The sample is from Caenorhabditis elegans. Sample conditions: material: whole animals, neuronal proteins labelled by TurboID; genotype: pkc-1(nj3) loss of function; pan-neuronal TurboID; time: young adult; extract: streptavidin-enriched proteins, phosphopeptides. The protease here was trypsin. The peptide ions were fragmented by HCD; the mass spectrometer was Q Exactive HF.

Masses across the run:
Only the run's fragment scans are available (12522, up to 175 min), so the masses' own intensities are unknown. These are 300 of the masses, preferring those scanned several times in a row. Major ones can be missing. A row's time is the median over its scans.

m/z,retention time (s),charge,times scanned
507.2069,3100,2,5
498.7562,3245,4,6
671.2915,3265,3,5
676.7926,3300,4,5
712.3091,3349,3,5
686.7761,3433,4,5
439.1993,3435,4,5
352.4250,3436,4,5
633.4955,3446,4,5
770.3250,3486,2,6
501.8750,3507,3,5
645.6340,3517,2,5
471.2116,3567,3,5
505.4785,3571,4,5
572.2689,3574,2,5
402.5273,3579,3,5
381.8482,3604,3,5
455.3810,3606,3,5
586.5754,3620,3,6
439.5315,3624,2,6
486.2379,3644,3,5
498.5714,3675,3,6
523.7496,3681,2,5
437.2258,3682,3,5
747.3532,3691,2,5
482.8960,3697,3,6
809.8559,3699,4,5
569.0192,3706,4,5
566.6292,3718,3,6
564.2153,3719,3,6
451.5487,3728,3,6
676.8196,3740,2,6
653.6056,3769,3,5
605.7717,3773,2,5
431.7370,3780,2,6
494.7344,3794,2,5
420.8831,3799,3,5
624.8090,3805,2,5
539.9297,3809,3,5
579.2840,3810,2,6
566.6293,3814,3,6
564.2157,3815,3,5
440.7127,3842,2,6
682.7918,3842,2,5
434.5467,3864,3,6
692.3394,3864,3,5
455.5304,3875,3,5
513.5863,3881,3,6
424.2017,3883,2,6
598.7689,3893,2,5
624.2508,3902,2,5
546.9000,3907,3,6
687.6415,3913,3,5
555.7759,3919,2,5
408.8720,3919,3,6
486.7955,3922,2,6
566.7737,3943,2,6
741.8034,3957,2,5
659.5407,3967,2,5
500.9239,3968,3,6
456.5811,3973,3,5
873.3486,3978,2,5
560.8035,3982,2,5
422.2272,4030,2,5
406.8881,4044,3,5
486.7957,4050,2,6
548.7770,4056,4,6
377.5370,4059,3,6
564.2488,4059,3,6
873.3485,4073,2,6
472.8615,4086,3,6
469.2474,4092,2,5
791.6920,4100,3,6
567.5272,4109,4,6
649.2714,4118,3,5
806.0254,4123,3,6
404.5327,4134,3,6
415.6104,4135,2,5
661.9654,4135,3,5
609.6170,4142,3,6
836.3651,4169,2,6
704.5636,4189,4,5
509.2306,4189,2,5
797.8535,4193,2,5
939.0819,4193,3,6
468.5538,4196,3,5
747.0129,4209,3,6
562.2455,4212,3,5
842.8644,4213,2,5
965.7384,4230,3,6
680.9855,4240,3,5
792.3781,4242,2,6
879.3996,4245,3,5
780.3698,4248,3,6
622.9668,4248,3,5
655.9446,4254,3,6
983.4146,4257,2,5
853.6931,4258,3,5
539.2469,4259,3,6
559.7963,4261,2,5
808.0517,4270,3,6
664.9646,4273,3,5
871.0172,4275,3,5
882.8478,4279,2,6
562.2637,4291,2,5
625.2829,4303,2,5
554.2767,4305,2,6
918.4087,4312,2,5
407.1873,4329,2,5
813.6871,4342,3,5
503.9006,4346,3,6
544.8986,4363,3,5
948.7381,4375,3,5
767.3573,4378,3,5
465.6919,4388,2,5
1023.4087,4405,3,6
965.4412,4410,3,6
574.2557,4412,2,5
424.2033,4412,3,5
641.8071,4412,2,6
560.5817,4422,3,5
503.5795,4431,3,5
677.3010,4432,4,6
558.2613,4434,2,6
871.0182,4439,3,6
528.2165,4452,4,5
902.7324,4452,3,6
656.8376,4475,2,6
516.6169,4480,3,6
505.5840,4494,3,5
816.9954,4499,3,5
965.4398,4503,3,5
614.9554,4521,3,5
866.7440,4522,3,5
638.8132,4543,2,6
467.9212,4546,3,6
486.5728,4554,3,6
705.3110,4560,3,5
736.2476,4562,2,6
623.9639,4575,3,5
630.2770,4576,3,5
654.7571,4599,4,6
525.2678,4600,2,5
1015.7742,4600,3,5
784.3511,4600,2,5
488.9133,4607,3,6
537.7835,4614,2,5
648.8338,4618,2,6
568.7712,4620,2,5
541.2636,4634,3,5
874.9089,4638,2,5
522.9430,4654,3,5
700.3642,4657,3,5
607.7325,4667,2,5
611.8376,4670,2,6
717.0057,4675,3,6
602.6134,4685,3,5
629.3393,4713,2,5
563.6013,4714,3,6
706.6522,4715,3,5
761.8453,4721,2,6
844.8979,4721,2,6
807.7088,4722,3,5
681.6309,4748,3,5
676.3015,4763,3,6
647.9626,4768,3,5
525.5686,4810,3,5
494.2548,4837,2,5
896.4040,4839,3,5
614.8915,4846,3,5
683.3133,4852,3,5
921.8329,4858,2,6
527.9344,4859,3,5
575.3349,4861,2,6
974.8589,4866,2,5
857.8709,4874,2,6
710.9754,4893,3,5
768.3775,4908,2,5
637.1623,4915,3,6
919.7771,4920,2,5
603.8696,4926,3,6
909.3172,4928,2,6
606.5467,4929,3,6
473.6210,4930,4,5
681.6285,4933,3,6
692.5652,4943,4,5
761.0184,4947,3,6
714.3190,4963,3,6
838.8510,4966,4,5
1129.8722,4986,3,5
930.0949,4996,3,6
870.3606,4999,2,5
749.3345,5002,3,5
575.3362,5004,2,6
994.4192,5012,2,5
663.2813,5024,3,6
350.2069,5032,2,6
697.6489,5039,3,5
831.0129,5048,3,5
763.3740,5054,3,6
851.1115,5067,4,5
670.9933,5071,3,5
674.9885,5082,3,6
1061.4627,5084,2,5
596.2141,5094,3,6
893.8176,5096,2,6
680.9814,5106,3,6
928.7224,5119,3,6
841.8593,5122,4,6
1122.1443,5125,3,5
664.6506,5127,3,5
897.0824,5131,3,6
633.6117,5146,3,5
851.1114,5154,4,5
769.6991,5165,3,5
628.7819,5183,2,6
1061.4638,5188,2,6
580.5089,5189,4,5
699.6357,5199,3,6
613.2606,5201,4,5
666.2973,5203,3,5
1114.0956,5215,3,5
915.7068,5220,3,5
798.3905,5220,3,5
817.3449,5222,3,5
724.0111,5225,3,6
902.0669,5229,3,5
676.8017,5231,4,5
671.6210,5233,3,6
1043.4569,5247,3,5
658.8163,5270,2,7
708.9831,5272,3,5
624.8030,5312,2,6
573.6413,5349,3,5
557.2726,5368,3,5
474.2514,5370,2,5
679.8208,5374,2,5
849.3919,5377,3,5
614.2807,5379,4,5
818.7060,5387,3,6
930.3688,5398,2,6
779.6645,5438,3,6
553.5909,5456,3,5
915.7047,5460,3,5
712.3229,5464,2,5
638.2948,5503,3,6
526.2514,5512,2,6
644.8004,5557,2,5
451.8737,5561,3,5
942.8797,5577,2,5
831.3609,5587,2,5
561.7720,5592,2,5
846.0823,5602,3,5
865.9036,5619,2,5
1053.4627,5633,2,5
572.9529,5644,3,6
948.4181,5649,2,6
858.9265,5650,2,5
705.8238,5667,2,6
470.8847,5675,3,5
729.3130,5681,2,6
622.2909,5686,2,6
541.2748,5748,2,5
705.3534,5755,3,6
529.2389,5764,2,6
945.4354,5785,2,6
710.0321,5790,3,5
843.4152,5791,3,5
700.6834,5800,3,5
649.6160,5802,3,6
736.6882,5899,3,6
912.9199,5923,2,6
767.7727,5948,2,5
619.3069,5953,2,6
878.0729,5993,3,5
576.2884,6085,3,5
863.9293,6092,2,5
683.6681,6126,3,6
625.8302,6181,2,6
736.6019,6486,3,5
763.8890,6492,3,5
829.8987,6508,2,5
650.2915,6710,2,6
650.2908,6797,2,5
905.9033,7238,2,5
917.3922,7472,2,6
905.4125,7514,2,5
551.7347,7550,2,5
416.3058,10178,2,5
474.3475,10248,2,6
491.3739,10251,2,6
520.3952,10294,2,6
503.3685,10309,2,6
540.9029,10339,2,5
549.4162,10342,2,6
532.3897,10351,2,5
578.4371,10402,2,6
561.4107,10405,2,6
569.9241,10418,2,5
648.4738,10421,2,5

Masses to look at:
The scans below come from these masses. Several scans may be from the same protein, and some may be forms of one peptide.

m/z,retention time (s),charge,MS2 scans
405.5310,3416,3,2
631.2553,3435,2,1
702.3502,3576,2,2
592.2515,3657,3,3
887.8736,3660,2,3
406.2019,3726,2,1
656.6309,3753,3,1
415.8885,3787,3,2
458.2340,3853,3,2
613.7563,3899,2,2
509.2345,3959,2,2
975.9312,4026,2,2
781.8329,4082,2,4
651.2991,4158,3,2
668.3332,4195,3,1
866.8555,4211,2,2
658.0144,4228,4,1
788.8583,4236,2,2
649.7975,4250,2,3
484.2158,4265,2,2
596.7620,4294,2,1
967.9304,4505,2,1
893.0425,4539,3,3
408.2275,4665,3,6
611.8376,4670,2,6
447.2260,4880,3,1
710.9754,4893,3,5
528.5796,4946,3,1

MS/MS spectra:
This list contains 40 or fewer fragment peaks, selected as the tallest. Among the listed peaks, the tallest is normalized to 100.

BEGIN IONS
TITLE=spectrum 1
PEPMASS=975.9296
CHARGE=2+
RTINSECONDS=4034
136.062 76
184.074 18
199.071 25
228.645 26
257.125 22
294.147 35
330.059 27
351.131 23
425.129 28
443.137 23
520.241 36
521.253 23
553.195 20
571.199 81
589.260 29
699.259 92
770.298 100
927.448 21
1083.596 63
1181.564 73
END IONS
Marked peaks: {"y2+": 294.147, "y4+": 520.241, "y10+": 1181.564, "b4+": 443.137, "b5+": 571.199, "b6+": 699.259, "b7+": 770.298, "y5-H3PO4+": 589.260, "y10-H3PO4+": 1083.596, "b4-H2O+": 425.129, "b5-H2O+": 553.195, "a2+": 199.071, "int(QQ)": 257.125}
Suggested sequence: (pyro)-QDSEQQAPVAVKS(ph)PEM(ox)K (very likely)
From: PWI domain-containing protein (rsr-1, O62185)

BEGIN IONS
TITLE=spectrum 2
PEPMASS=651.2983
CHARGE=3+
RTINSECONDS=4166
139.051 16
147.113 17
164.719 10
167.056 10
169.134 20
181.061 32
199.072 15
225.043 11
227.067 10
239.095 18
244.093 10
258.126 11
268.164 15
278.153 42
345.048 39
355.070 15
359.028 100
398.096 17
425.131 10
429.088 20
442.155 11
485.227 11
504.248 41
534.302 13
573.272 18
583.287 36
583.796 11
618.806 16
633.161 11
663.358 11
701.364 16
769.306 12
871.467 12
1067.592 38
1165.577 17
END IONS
Marked peaks: {"y1+": 147.113, "y2+": 278.153, "y4+": 504.248, "y8++": 485.227, "y10+": 1165.577, "y10++": 583.287, "y11++": 618.806, "b2+": 244.093, "y5-H3PO4+": 573.272, "y6-H3PO4+": 701.364, "y8-H3PO4+": 871.467, "y10-H3PO4+": 1067.592, "y10-H3PO4++": 534.302, "b2-NH3+": 227.067, "b4-H2O+": 442.155, "b7-H2O+": 769.306, "int(APV)": 268.164}
Suggested sequence: QDSEQQAPVAVKS(ph)PEMK (near certain)
From: PWI domain-containing protein (rsr-1, O62185)

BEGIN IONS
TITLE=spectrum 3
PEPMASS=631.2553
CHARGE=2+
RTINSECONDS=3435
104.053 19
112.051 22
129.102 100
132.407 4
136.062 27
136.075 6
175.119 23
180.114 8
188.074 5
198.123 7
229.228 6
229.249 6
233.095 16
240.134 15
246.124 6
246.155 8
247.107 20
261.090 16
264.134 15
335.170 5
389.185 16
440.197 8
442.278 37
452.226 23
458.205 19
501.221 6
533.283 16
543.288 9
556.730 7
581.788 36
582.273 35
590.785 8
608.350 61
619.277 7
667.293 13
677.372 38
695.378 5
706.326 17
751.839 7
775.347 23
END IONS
Marked peaks: {"y1+": 175.119, "y2+": 246.155, "y4+": 442.278, "y6+": 706.326, "y8++": 501.221, "b2+": 261.090, "b3+": 389.185, "y6-H3PO4+": 608.350, "y7-H3PO4+": 775.347, "y8-H3PO4++": 452.226, "y9-H2O++": 556.730, "b4-H3PO4+": 458.205, "a2+": 233.095, "parent-H3PO4++": 582.273, "immonium M": 104.053}
Suggested sequence: MEKS(ph)PS(ph)PVAR (very likely)
From: Partner of xrn-2 protein 1 (paxt-1, Q21738)

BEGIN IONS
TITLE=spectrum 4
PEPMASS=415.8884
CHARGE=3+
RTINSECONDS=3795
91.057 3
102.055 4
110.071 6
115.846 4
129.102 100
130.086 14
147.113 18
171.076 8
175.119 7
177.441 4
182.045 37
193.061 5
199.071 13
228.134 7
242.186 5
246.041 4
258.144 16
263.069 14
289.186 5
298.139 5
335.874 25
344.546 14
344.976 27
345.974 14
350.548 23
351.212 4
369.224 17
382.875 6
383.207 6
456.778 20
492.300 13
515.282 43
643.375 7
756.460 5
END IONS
Marked peaks: {"y1+": 147.113, "y3+": 289.186, "y5+": 515.282, "y5++": 258.144, "y6+": 643.375, "y7+": 756.460, "y9++": 456.778, "y10++": 492.300, "b2+": 263.069, "y1-H2O+": 129.102, "y1-NH3+": 130.086, "b2-CH4SO+": 199.071, "int(AGV)": 228.134, "int(PEA)": 298.139, "immonium E": 102.055}
Suggested sequence: DM(ox)AGVLKPEAAK (near certain)
From: Pyruvate carboxylase 1 (pyc-1, O17732)

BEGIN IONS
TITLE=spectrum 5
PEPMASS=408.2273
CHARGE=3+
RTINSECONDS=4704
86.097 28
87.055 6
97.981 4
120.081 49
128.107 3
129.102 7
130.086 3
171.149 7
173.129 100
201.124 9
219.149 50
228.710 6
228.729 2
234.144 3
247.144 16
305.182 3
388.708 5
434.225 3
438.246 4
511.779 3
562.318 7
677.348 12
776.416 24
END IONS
Marked peaks: {"y2+": 234.144, "y3+": 305.182, "y4+": 434.225, "y5+": 562.318, "y6+": 677.348, "y7+": 776.416, "y7++": 388.708, "y8++": 438.246, "y9++": 511.779, "b2+": 201.124, "y1-H2O+": 129.102, "y1-NH3+": 130.086, "a2+": 173.129, "int(FV-CO)": 219.149, "int(FV)": 247.144, "immonium L/I": 86.097, "immonium F": 120.081}
Suggested sequence: SIFVVDKEASK (near certain)
From: Pyruvate carboxylase 1 (pyc-1, O17732)

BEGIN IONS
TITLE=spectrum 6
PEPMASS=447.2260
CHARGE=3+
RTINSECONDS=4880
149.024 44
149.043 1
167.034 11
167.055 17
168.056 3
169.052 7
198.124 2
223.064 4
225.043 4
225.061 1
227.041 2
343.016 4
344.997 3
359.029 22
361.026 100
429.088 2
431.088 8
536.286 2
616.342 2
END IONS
Marked peaks: {"y5+": 616.342}
Suggested sequence: GSVS(ph)SLITDKPR (long shot); else GSVSS(ph)LITDKPR (long shot); else GS(ph)VSSLITDKPR (long shot)
The site of the modification is ambiguous.
From: Intermediate filament protein ifc-2 (ifc-2, Q21067), if the peptide is right

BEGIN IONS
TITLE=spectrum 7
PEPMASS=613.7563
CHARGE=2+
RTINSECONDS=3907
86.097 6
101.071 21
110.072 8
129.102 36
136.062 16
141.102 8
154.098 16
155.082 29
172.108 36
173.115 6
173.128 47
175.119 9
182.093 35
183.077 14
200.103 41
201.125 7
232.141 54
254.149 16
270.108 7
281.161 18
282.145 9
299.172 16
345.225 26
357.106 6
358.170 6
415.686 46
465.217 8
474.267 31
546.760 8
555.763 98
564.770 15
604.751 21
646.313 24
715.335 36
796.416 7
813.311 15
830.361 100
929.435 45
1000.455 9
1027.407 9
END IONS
Marked peaks: {"y1+": 175.119, "y2+": 232.141, "y3+": 345.225, "y4+": 474.267, "y6+": 646.313, "y7+": 813.311, "y9+": 1027.407, "b2+": 200.103, "b3+": 299.172, "y7-H3PO4+": 715.335, "y7-H3PO4++": 358.170, "y8-H3PO4+": 830.361, "y8-H3PO4++": 415.686, "y9-H3PO4+": 929.435, "y9-H3PO4++": 465.217, "b2-H2O+": 182.093, "b2-NH3+": 183.077, "b3-H2O+": 281.161, "b3-NH3+": 282.145, "a1+": 101.071, "a2+": 172.108, "parent-H3PO4++": 564.770, "parent-H2O++": 604.751, "immonium L/I": 86.097}
Suggested sequence: QAVDS(ph)GDEIGR (near certain)
From: Reticulon-like protein (ret-1, G5EDI2)

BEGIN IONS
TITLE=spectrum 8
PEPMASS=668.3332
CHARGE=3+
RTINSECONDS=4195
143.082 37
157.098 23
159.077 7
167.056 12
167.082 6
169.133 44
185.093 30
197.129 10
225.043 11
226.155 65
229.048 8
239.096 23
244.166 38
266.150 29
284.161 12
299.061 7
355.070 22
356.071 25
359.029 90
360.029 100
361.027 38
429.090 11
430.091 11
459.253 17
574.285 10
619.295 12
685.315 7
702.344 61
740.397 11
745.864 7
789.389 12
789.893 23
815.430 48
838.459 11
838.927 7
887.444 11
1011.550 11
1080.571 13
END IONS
Marked peaks: {"y2+": 244.166, "y4+": 459.253, "y5+": 574.285, "y6+": 702.344, "y7+": 815.430, "y9+": 1011.550, "y13++": 745.864, "y14++": 789.389, "y16++": 887.444, "b2+": 143.082, "y2-H2O+": 226.155, "y3-H2O++": 157.098, "y6-NH3+": 685.315, "y10-H3PO4+": 1080.571, "y14-H3PO4++": 740.397, "y16-H3PO4++": 838.459, "int(SPV-H2O)": 266.150, "int(SPV)": 284.161}
Suggested sequence: AASPVSSPKS(ph)PVIQDQSPK (likely); else AASPVSS(ph)PKSPVIQDQSPK (long shot)
The site of the modification is ambiguous.
From: Protein Phosphatase Four Regulatory subunit (ppfr-2, P91198)

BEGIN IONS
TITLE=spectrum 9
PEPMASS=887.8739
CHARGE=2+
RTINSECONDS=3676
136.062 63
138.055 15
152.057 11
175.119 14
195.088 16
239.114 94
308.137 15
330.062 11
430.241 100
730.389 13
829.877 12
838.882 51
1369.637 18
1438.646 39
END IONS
Marked peaks: {"y1+": 175.119, "y4+": 430.241, "y7+": 730.389, "y13+": 1369.637, "b2+": 239.114, "y14-H3PO4+": 1438.646, "b3-H3PO4+": 308.137, "parent-H3PO4++": 838.882}
Suggested sequence: THS(ph)SSNTSYSNVPASR (likely)
From: Intermediate filament protein ifc-2 (ifc-2, Q21067), if the peptide is right

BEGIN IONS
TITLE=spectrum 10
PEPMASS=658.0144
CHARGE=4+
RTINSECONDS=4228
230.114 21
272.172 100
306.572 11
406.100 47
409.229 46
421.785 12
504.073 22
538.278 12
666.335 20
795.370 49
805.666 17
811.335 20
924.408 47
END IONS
Marked peaks: {"y2+": 272.172, "y3+": 409.229, "y4+": 538.278, "y5+": 666.335, "y6+": 795.370, "y7+": 924.408}
Suggested sequence: VGDNEGIHDDEDES(ph)LEEQEHPR (very likely)
From: Papilin (mlt-11, B9WRT9)

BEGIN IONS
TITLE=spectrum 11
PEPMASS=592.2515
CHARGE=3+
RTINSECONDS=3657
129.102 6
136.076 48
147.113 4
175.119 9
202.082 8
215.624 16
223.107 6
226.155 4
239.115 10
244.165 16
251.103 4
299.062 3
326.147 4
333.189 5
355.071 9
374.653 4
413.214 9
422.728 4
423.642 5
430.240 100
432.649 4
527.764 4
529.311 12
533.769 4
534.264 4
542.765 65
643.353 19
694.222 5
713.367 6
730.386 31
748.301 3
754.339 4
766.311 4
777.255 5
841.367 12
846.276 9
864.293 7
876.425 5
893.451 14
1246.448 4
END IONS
Marked peaks: {"y1+": 175.119, "y3+": 333.189, "y4+": 430.240, "y4++": 215.624, "y5+": 529.311, "y6+": 643.353, "y7+": 730.386, "y8+": 893.451, "b2+": 239.115, "b3+": 326.147, "b6+": 694.222, "b11+": 1246.448, "y4-NH3+": 413.214, "y8-NH3+": 876.425, "b7-H2O+": 777.255, "b8-H2O+": 864.293, "b8-H2O++": 432.649, "b14-H2O++": 748.301, "int(SN)": 202.082, "int(SY-CO)": 223.107, "int(SY)": 251.103, "immonium Y": 136.076}
Suggested sequence: THSS(ph)SNTSYSNVPASR (toss-up); else THSSS(ph)NTSYSNVPASR (long shot)
The site of the modification is ambiguous.
From: Intermediate filament protein ifc-2 (ifc-2, Q21067)

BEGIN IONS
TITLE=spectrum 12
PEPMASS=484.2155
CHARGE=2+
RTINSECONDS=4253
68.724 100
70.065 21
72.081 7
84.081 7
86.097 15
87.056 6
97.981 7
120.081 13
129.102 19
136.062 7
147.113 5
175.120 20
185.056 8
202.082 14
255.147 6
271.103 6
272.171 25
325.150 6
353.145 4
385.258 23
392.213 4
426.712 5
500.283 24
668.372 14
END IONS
Marked peaks: {"y1+": 175.120, "y2+": 272.171, "y3+": 385.258, "y4+": 500.283, "b2+": 202.082, "y2-NH3+": 255.147, "y6-H3PO4+": 668.372, "b2-NH3+": 185.056, "b3-H3PO4+": 271.103, "immonium P": 70.065, "immonium V": 72.081, "immonium L/I": 86.097, "immonium N": 87.056}
Suggested sequence: SNS(ph)VDIPR (near certain)
From: Rab-GAP TBC domain-containing protein (tbc-9, G5EBE2)

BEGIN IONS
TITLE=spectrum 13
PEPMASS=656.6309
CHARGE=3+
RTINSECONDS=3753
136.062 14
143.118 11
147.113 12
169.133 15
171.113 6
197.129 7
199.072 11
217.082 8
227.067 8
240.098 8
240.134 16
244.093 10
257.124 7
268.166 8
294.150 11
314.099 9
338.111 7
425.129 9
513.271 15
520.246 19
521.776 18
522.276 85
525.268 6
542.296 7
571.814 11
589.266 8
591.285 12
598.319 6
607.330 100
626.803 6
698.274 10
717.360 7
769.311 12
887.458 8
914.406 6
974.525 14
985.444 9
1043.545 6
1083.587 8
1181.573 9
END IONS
Relative to scan 2, this peptide measures about 16.00 Da heavier. The peaks in common include that scan's b2+ and y1+. Shifted by that mass, divided by the ion's charge: that scan's y2+ to 294.150, y4+ to 520.246, y10+ to 1181.573, y10++ to 591.285, y11++ to 626.803.
Marked peaks: {"y1+": 147.113, "y2+": 294.150, "y4+": 520.246, "y7+": 914.406, "y8+": 985.444, "y10+": 1181.573, "y10++": 591.285, "y11++": 626.803, "b2+": 244.093, "y5-H3PO4+": 589.266, "y6-H3PO4+": 717.360, "y8-H3PO4+": 887.458, "y10-H3PO4+": 1083.587, "y10-H3PO4++": 542.296, "b2-NH3+": 227.067, "b3-NH3+": 314.099, "b6-H2O+": 698.274, "b7-H2O+": 769.311, "int(APV)": 268.166}
Suggested sequence: QDSEQQAPVAVKS(ph)PEM(ox)K (near certain)
From: PWI domain-containing protein (rsr-1, O62185)

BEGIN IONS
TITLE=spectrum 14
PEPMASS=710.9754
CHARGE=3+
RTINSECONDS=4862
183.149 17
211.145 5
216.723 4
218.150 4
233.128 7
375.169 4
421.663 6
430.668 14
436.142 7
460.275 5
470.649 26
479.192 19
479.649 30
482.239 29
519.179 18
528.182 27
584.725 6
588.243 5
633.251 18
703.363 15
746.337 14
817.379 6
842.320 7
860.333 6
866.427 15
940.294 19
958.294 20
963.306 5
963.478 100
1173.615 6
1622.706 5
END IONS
Marked peaks: {"y2+": 218.150, "y4+": 460.275, "y6+": 703.363, "y7+": 866.427, "y8+": 963.478, "y8++": 482.239, "y10+": 1173.615, "b7++": 436.142, "b9++": 528.182, "b10++": 584.725, "b11++": 633.251, "b8-H3PO4+": 860.333, "b8-H2O+": 940.294, "b8-H3PO4++": 430.668, "b8-H2O++": 470.649, "b9-H3PO4++": 479.192, "b9-H2O++": 519.179, "int(PL-CO)": 183.149, "int(PL)": 211.145, "int(PYN)": 375.169, "int(PYNEEI)": 746.337}
Suggested sequence: AHS(ph)HDQDSPLPYNEEIAK (likely); else AHSHDQDS(ph)PLPYNEEIAK (long shot)
The site of the modification is ambiguous.
From: WD_REPEATS_REGION domain-containing protein (dyci-1, O45087)

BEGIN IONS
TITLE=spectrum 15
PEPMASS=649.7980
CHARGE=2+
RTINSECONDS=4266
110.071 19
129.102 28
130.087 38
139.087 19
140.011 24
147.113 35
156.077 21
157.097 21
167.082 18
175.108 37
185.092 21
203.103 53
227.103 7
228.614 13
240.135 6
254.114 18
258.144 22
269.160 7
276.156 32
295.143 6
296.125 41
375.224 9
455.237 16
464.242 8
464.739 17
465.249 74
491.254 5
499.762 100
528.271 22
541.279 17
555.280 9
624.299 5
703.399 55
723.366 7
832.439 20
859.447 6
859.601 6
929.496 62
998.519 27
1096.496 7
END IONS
Marked peaks: {"y1+": 147.113, "y2+": 276.156, "y3+": 375.224, "y6+": 703.399, "y7+": 832.439, "y8+": 929.496, "y8++": 465.249, "y9+": 1096.496, "b2+": 203.103, "y1-H2O+": 129.102, "y1-NH3+": 130.087, "y2-H2O+": 258.144, "y9-H3PO4+": 998.519, "y9-H3PO4++": 499.762, "b2-H2O+": 185.092, "a2+": 175.108, "int(PE)": 227.103, "int(PETNL)": 555.280}
Suggested sequence: TTS(ph)PETNLVEK (near certain)
From: Chromo domain-containing protein cec-4 (cec-4, Q19972)

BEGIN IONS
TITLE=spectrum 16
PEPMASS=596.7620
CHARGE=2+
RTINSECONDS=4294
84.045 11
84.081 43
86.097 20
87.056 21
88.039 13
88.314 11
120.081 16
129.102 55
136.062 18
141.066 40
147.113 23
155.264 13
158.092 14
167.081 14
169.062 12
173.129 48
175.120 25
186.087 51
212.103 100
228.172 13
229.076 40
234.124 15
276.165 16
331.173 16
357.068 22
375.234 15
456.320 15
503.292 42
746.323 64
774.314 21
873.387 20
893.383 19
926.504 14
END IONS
Marked peaks: {"y1+": 175.120, "y2+": 276.165, "y3+": 375.234, "y4+": 503.292, "y5+": 746.323, "y6+": 893.383, "b2+": 186.087, "b2-NH3+": 169.062, "a2+": 158.092, "immonium Q-NH3": 84.045, "immonium N": 87.056, "immonium F": 120.081}
Suggested sequence: ANNFY(ph)QVTR (near certain)
From: Protein kinase domain-containing protein (CELE_F21F3.2, P91267)

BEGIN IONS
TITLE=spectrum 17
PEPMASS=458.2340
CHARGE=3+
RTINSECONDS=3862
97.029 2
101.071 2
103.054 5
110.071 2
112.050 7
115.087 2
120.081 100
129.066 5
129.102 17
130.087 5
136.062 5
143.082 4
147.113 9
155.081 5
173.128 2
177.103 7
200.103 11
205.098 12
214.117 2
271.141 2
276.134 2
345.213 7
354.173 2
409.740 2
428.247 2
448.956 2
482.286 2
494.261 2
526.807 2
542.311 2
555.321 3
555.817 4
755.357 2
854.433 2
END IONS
Marked peaks: {"y1+": 147.113, "y3+": 345.213, "y6+": 755.357, "y7+": 854.433, "b2+": 205.098, "b3+": 276.134, "y1-H2O+": 129.102, "y1-NH3+": 130.087, "y4-H3PO4+": 428.247, "a2+": 177.103, "int(GA-CO)": 101.071, "int(AA-CO)": 115.087, "int(GA)": 129.066, "int(AA)": 143.082, "int(GAA)": 200.103, "int(AAA)": 214.117, "int(GAAA)": 271.141, "immonium F": 120.081}
Suggested sequence: FGAAATVKTT(ph)PTK (very likely); else FGAAATVKT(ph)TPTK (long shot)
The site of the modification is ambiguous.
From: DIS3-like exonuclease 2 (disl-2, Q09568)

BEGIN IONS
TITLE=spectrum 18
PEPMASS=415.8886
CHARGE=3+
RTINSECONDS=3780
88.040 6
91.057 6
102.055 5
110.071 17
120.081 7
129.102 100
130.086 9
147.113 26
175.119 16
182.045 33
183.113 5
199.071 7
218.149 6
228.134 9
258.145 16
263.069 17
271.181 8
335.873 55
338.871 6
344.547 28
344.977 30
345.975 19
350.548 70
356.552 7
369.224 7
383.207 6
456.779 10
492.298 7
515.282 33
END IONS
Same precursor as scan 4 and at about the same time. Shared peaks include scan 4's b2+, y1+, y5+, y5++, y9++ and y10++.
Marked peaks: {"y1+": 147.113, "y2+": 218.149, "y5+": 515.282, "y5++": 258.145, "y9++": 456.779, "y10++": 492.298, "b2+": 263.069, "y1-H2O+": 129.102, "y1-NH3+": 130.086, "b2-CH4SO+": 199.071, "a1+": 88.040, "int(AGV)": 228.134, "immonium E": 102.055}
Suggested sequence: DM(ox)AGVLKPEAAK (very likely)
From: Pyruvate carboxylase 1 (pyc-1, O17732)

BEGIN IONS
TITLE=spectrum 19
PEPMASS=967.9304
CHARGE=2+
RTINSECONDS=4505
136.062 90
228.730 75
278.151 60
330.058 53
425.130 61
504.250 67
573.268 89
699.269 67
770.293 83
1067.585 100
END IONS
Against scan 1, this peptide measures about 16.00 Da lighter. Recurring here: that scan's b6+ and b7+. Shifted by that mass: that scan's y2+ to 278.151, y4+ to 504.250.
Marked peaks: {"y2+": 278.151, "y4+": 504.250, "b6+": 699.269, "b7+": 770.293, "y5-H3PO4+": 573.268, "y10-H3PO4+": 1067.585, "b4-H2O+": 425.130}
Suggested sequence: (pyro)-QDSEQQAPVAVKS(ph)PEMK (very likely)
From: PWI domain-containing protein (rsr-1, O62185)

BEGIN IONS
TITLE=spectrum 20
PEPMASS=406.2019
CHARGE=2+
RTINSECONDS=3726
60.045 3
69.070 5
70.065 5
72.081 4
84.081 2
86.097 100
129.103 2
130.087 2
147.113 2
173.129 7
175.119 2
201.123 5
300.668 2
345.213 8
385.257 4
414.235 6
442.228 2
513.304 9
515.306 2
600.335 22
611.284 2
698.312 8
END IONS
Marked peaks: {"y1+": 147.113, "y3+": 345.213, "y5+": 611.284, "y6+": 698.312, "b2+": 201.123, "y1-H2O+": 129.103, "y1-NH3+": 130.087, "y4-H3PO4+": 414.235, "y5-H3PO4+": 513.304, "y6-H3PO4+": 600.335, "y6-H3PO4++": 300.668, "a2+": 173.129, "immonium S": 60.045, "immonium P": 70.065, "immonium V": 72.081, "immonium K-NH3": 84.081, "immonium L/I": 86.097}
Suggested sequence: ISVS(ph)PTK (very likely)
From: Transmembrane channel-like protein 1 (tmc-1, D3KZG3)

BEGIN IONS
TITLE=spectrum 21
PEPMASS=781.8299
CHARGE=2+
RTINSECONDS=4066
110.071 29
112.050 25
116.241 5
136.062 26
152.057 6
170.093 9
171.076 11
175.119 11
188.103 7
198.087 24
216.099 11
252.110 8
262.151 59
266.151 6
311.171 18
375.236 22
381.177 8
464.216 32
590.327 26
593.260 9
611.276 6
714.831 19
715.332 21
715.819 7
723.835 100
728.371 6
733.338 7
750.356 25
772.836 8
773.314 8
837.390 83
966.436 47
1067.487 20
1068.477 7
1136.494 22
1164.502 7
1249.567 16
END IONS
Marked peaks: {"y1+": 175.119, "y2+": 262.151, "y3+": 375.236, "y5+": 590.327, "y6+": 750.356, "y7+": 837.390, "y8+": 966.436, "y9+": 1067.487, "b2+": 216.099, "y6-NH3+": 733.338, "y10-H3PO4+": 1136.494, "y11-H3PO4+": 1249.567, "b2-H2O+": 198.087, "b3-H2O+": 311.171, "b7-H3PO4+": 715.332, "a2+": 188.103, "parent-H2O++": 772.836, "parent-NH3++": 773.314}
Suggested sequence: QSIS(ph)TESC(cam)SQISR (very likely)
From: Transmembrane channel-like protein 1 (tmc-1, D3KZG3)

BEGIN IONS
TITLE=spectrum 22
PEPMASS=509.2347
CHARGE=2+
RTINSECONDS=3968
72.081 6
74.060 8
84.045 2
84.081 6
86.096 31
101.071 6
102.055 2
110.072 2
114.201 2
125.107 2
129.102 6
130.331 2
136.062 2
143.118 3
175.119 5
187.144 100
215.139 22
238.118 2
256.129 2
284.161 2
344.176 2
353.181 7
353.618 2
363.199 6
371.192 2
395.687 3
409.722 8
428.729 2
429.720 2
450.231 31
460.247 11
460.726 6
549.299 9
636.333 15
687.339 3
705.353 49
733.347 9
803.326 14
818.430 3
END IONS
Marked peaks: {"y1+": 175.119, "y3+": 363.199, "y4+": 450.231, "y5+": 549.299, "y6+": 636.333, "y7+": 803.326, "b2+": 215.139, "y7-H3PO4+": 705.353, "y7-H3PO4++": 353.181, "y8-H3PO4+": 818.430, "y8-H3PO4++": 409.722, "b3-H3PO4+": 284.161, "b4-H3PO4+": 371.192, "a1+": 74.060, "a2+": 187.144, "parent-H3PO4++": 460.247, "immonium V": 72.081, "immonium L/I": 86.096}
Suggested sequence: TLS(ph)SVSSTR (near certain)
From: Eukaryotic translation initiation factor 3 subunit H (eif-3.H, O01974)

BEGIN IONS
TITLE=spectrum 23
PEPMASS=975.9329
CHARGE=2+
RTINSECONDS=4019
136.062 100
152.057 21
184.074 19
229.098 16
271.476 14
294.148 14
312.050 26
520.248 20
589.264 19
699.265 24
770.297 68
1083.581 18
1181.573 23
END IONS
The same precursor as scan 1 and at about the same time. Shared peaks include scan 1's b6+, b7+, y2+, y4+ and y10+.
Marked peaks: {"y2+": 294.148, "y4+": 520.248, "y10+": 1181.573, "b6+": 699.265, "b7+": 770.297, "y5-H3PO4+": 589.264, "y10-H3PO4+": 1083.581}
Suggested sequence: (pyro)-QDSEQQAPVAVKS(ph)PEM(ox)K (very likely)
From: PWI domain-containing protein (rsr-1, O62185)

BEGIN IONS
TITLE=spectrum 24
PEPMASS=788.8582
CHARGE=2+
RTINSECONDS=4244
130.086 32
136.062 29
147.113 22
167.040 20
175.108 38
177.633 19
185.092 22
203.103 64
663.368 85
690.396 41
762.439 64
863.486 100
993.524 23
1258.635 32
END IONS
Marked peaks: {"y1+": 147.113, "y7+": 663.368, "y8+": 762.439, "y9+": 863.486, "b2+": 203.103, "y1-NH3+": 130.086, "b2-H2O+": 185.092, "a2+": 175.108}
Suggested sequence: TTSS(ph)QETVTSASGLK (toss-up); else TTS(ph)SQETVTSASGLK (long shot); else TT(ph)SSQETVTSASGLK (long shot); else T(ph)TSSQETVTSASGLK (long shot)
The site of the modification is ambiguous.
From: Remorin_C domain-containing protein (hpo-32, P91017)

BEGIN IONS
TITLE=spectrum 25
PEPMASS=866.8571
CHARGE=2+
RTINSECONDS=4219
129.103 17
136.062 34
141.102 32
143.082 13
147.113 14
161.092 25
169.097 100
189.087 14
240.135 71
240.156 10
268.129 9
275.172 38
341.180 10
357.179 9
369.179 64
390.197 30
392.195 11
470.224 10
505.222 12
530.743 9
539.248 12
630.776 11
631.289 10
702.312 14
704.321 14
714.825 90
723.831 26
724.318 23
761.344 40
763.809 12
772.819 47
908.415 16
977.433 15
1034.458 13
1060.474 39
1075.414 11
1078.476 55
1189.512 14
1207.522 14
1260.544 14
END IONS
Marked peaks: {"y1+": 147.113, "y3+": 275.172, "y4+": 390.197, "y5+": 505.222, "y7+": 704.321, "y8+": 761.344, "y9+": 908.415, "y10+": 1075.414, "y15++": 772.819, "b2+": 189.087, "b4+": 357.179, "y1-H2O+": 129.103, "y10-H3PO4+": 977.433, "y11-H3PO4+": 1078.476, "y12-H3PO4+": 1207.522, "y15-H3PO4++": 723.831, "y15-H2O++": 763.809, "b3-H2O+": 268.129, "b6-H2O+": 539.248, "a2+": 161.092, "int(PA-CO)": 141.102, "int(AA)": 143.082, "int(PA)": 169.097, "int(PAA)": 240.135, "int(TPAA)": 341.180, "int(PAAE)": 369.179, "int(PAAET)": 470.224}
Suggested sequence: STPAAETS(ph)FGAQDDGAK (near certain)
From: Spectrin beta chain (unc-70, E0AHA7)

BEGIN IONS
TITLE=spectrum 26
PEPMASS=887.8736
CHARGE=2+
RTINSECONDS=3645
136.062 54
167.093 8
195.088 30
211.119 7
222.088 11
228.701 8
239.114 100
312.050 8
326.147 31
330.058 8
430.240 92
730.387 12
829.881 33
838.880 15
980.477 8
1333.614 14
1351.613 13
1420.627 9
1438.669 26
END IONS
Marked peaks: {"y4+": 430.240, "y7+": 730.387, "y9+": 980.477, "b2+": 239.114, "b3+": 326.147, "y13-H3PO4+": 1351.613, "y14-H3PO4+": 1438.669, "a2+": 211.119, "parent-H3PO4++": 838.880}
Suggested sequence: THSSS(ph)NTSYSNVPASR (toss-up); else THSSSNT(ph)SYSNVPASR (long shot); else THSS(ph)SNTSYSNVPASR (long shot)
The site of the modification is ambiguous.
From: Intermediate filament protein ifc-2 (ifc-2, Q21067)

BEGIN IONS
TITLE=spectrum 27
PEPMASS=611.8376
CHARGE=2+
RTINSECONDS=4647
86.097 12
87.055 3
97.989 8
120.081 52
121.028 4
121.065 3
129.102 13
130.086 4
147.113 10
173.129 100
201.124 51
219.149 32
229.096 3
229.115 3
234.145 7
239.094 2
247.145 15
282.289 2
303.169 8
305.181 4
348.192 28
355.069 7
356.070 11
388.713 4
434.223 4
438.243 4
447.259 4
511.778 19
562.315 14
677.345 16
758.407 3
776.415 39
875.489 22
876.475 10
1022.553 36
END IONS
Same neutral mass as scan 5, in a different charge state. Shared peaks include scan 5's y3+, y4+, y5+, y6+, y7+, y7++, y8++ and y9++.
Marked peaks: {"y1+": 147.113, "y2+": 234.145, "y3+": 305.181, "y4+": 434.223, "y5+": 562.315, "y6+": 677.345, "y7+": 776.415, "y7++": 388.713, "y8+": 875.489, "y8++": 438.243, "y9+": 1022.553, "y9++": 511.778, "b2+": 201.124, "b3+": 348.192, "b4+": 447.259, "y1-H2O+": 129.102, "y1-NH3+": 130.086, "y7-H2O+": 758.407, "a2+": 173.129, "int(FV-CO)": 219.149, "int(FV)": 247.145, "immonium L/I": 86.097, "immonium F": 120.081}
Suggested sequence: SIFVVDKEASK (near certain)
From: Pyruvate carboxylase 1 (pyc-1, O17732)

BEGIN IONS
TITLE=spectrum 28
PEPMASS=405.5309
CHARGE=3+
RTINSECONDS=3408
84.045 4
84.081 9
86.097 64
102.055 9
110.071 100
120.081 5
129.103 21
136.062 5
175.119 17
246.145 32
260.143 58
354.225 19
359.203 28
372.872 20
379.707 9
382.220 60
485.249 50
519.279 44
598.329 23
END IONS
Marked peaks: {"y1+": 175.119, "y3+": 359.203, "b4+": 382.220, "b5+": 519.279, "b5++": 260.143, "y5-H3PO4+": 485.249, "y6-H3PO4+": 598.329, "b8-H3PO4++": 379.707, "a4+": 354.225, "parent-H3PO4+++": 372.872, "immonium L/I": 86.097, "immonium H": 110.071}
Suggested sequence: RGPAHIGS(ph)PSR (near certain)
From: Spectrin beta chain (unc-70, E0AHA7)

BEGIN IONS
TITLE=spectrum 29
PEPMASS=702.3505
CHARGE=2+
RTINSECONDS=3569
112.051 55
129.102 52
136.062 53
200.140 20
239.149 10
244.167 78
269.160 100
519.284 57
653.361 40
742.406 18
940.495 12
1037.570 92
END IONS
Marked peaks: {"y2+": 244.167, "y8+": 742.406, "y10+": 940.495, "y11+": 1037.570, "y11++": 519.284, "b2+": 200.140, "y1-H2O+": 129.102, "b3-H3PO4+": 269.160, "parent-H3PO4++": 653.361}
Suggested sequence: KAS(ph)PPTPAGTTAPK (very likely)
From: AT hook Transcription Factor family (attf-6, Q9XW25)

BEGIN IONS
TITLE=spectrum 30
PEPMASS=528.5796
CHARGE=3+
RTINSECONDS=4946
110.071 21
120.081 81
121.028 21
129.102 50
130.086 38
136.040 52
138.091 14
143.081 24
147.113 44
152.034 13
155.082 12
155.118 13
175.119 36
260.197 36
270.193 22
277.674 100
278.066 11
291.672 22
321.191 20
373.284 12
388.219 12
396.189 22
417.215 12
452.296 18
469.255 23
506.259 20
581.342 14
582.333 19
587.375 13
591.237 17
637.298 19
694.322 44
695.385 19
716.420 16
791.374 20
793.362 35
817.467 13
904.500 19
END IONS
Marked peaks: {"y1+": 175.119, "y4+": 506.259, "y5+": 637.298, "y6+": 694.322, "y7+": 791.374, "y7++": 396.189, "b2+": 270.193, "b6+": 793.362, "b4-H3PO4+": 452.296, "b5-H3PO4+": 581.342, "b6-H3PO4+": 695.385}
Suggested sequence: RLS(ph)IENPGMTTER (near certain)
From: Zinc transporter ZIP8 (zipt-15, U4PS08)

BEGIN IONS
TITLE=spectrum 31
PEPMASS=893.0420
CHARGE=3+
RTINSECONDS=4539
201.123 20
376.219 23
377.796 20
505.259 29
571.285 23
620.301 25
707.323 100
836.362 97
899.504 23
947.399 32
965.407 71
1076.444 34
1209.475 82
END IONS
Marked peaks: {"y3+": 376.219, "y4+": 505.259, "y6+": 707.323, "y7+": 836.362, "y8+": 965.407, "y10+": 1209.475, "b2+": 201.123, "y8-H2O+": 947.399, "y9-H2O+": 1076.444, "b8-H3PO4+": 899.504}
Suggested sequence: SLKPQYS(ph)LENNNDEEESDETQK (likely); else S(ph)LKPQYSLENNNDEEESDETQK (long shot)
The site of the modification is ambiguous.
From: C2 domain-containing protein (mctp-1, E9P851)

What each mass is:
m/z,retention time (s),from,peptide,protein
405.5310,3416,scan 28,RGPAHIGS(ph)PSR,unc-70
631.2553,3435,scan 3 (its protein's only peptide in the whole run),MEKS(ph)PS(ph)PVAR,paxt-1 (rests on one peptide)
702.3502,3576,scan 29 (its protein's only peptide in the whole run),KAS(ph)PPTPAGTTAPK,attf-6 (rests on one peptide)
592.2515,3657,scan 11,THSS(ph)SNTSYSNVPASR (site uncertain),ifc-2
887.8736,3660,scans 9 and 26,THS(ph)SSNTSYSNVPASR (uncertain),"ifc-2, if the peptide is right"
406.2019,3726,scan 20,ISVS(ph)PTK,tmc-1
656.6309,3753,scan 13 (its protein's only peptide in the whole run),QDSEQQAPVAVKS(ph)PEM(ox)K,rsr-1 (rests on one peptide)
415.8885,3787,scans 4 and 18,DM(ox)AGVLKPEAAK,pyc-1
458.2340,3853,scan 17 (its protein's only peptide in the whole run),FGAAATVKTT(ph)PTK (site uncertain),disl-2 (rests on one peptide)
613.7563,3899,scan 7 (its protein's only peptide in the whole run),QAVDS(ph)GDEIGR,ret-1 (rests on one peptide)
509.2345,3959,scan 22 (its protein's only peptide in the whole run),TLS(ph)SVSSTR,eif-3.H (rests on one peptide)
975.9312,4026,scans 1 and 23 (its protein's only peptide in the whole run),(pyro)-QDSEQQAPVAVKS(ph)PEM(ox)K,rsr-1 (rests on one peptide)
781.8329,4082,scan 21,QSIS(ph)TESC(cam)SQISR,tmc-1
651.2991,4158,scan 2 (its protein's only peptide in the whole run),QDSEQQAPVAVKS(ph)PEMK,rsr-1 (rests on one peptide)
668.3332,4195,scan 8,AASPVSSPKS(ph)PVIQDQSPK (site uncertain),ppfr-2
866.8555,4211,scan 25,STPAAETS(ph)FGAQDDGAK,unc-70
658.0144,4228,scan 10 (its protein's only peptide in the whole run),VGDNEGIHDDEDES(ph)LEEQEHPR,mlt-11 (rests on one peptide)
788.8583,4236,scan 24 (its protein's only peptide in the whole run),TTSS(ph)QETVTSASGLK (site uncertain),hpo-32 (rests on one peptide)
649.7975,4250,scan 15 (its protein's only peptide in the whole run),TTS(ph)PETNLVEK,cec-4 (rests on one peptide)
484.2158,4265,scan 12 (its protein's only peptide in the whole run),SNS(ph)VDIPR,tbc-9 (rests on one peptide)
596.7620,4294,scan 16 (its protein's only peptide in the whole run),ANNFY(ph)QVTR,Protein kinase domain-containing protein (P91267) (rests on one peptide)
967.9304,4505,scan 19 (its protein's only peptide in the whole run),(pyro)-QDSEQQAPVAVKS(ph)PEMK,rsr-1 (rests on one peptide)
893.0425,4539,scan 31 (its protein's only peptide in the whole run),SLKPQYS(ph)LENNNDEEESDETQK (site uncertain),mctp-1 (rests on one peptide)
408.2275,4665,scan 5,SIFVVDKEASK,pyc-1
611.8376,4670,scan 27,SIFVVDKEASK,pyc-1
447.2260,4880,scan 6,GSVS(ph)SLITDKPR (only a guess),"ifc-2, if the peptide is right"
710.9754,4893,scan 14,AHS(ph)HDQDSPLPYNEEIAK (site uncertain),dyci-1
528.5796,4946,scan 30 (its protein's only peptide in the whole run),RLS(ph)IENPGMTTER,zipt-15 (rests on one peptide)

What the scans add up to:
- Scans 4, 5, 18 and 27: 2 peptides of Pyruvate carboxylase 1 (pyc-1, O17732). These scans cover residues 738-749 and 1082-1092 of its 1175 residues.
- Scans 20 and 21: 2 peptides of Transmembrane channel-like protein 1 (tmc-1, D3KZG3). These scans cover residues 1028-1040 and 1219-1225 of its 1285 residues.
- Scans 25 and 28: 2 peptides of Spectrin beta chain (unc-70, E0AHA7). These scans cover residues 2157-2184 of its 2326 residues.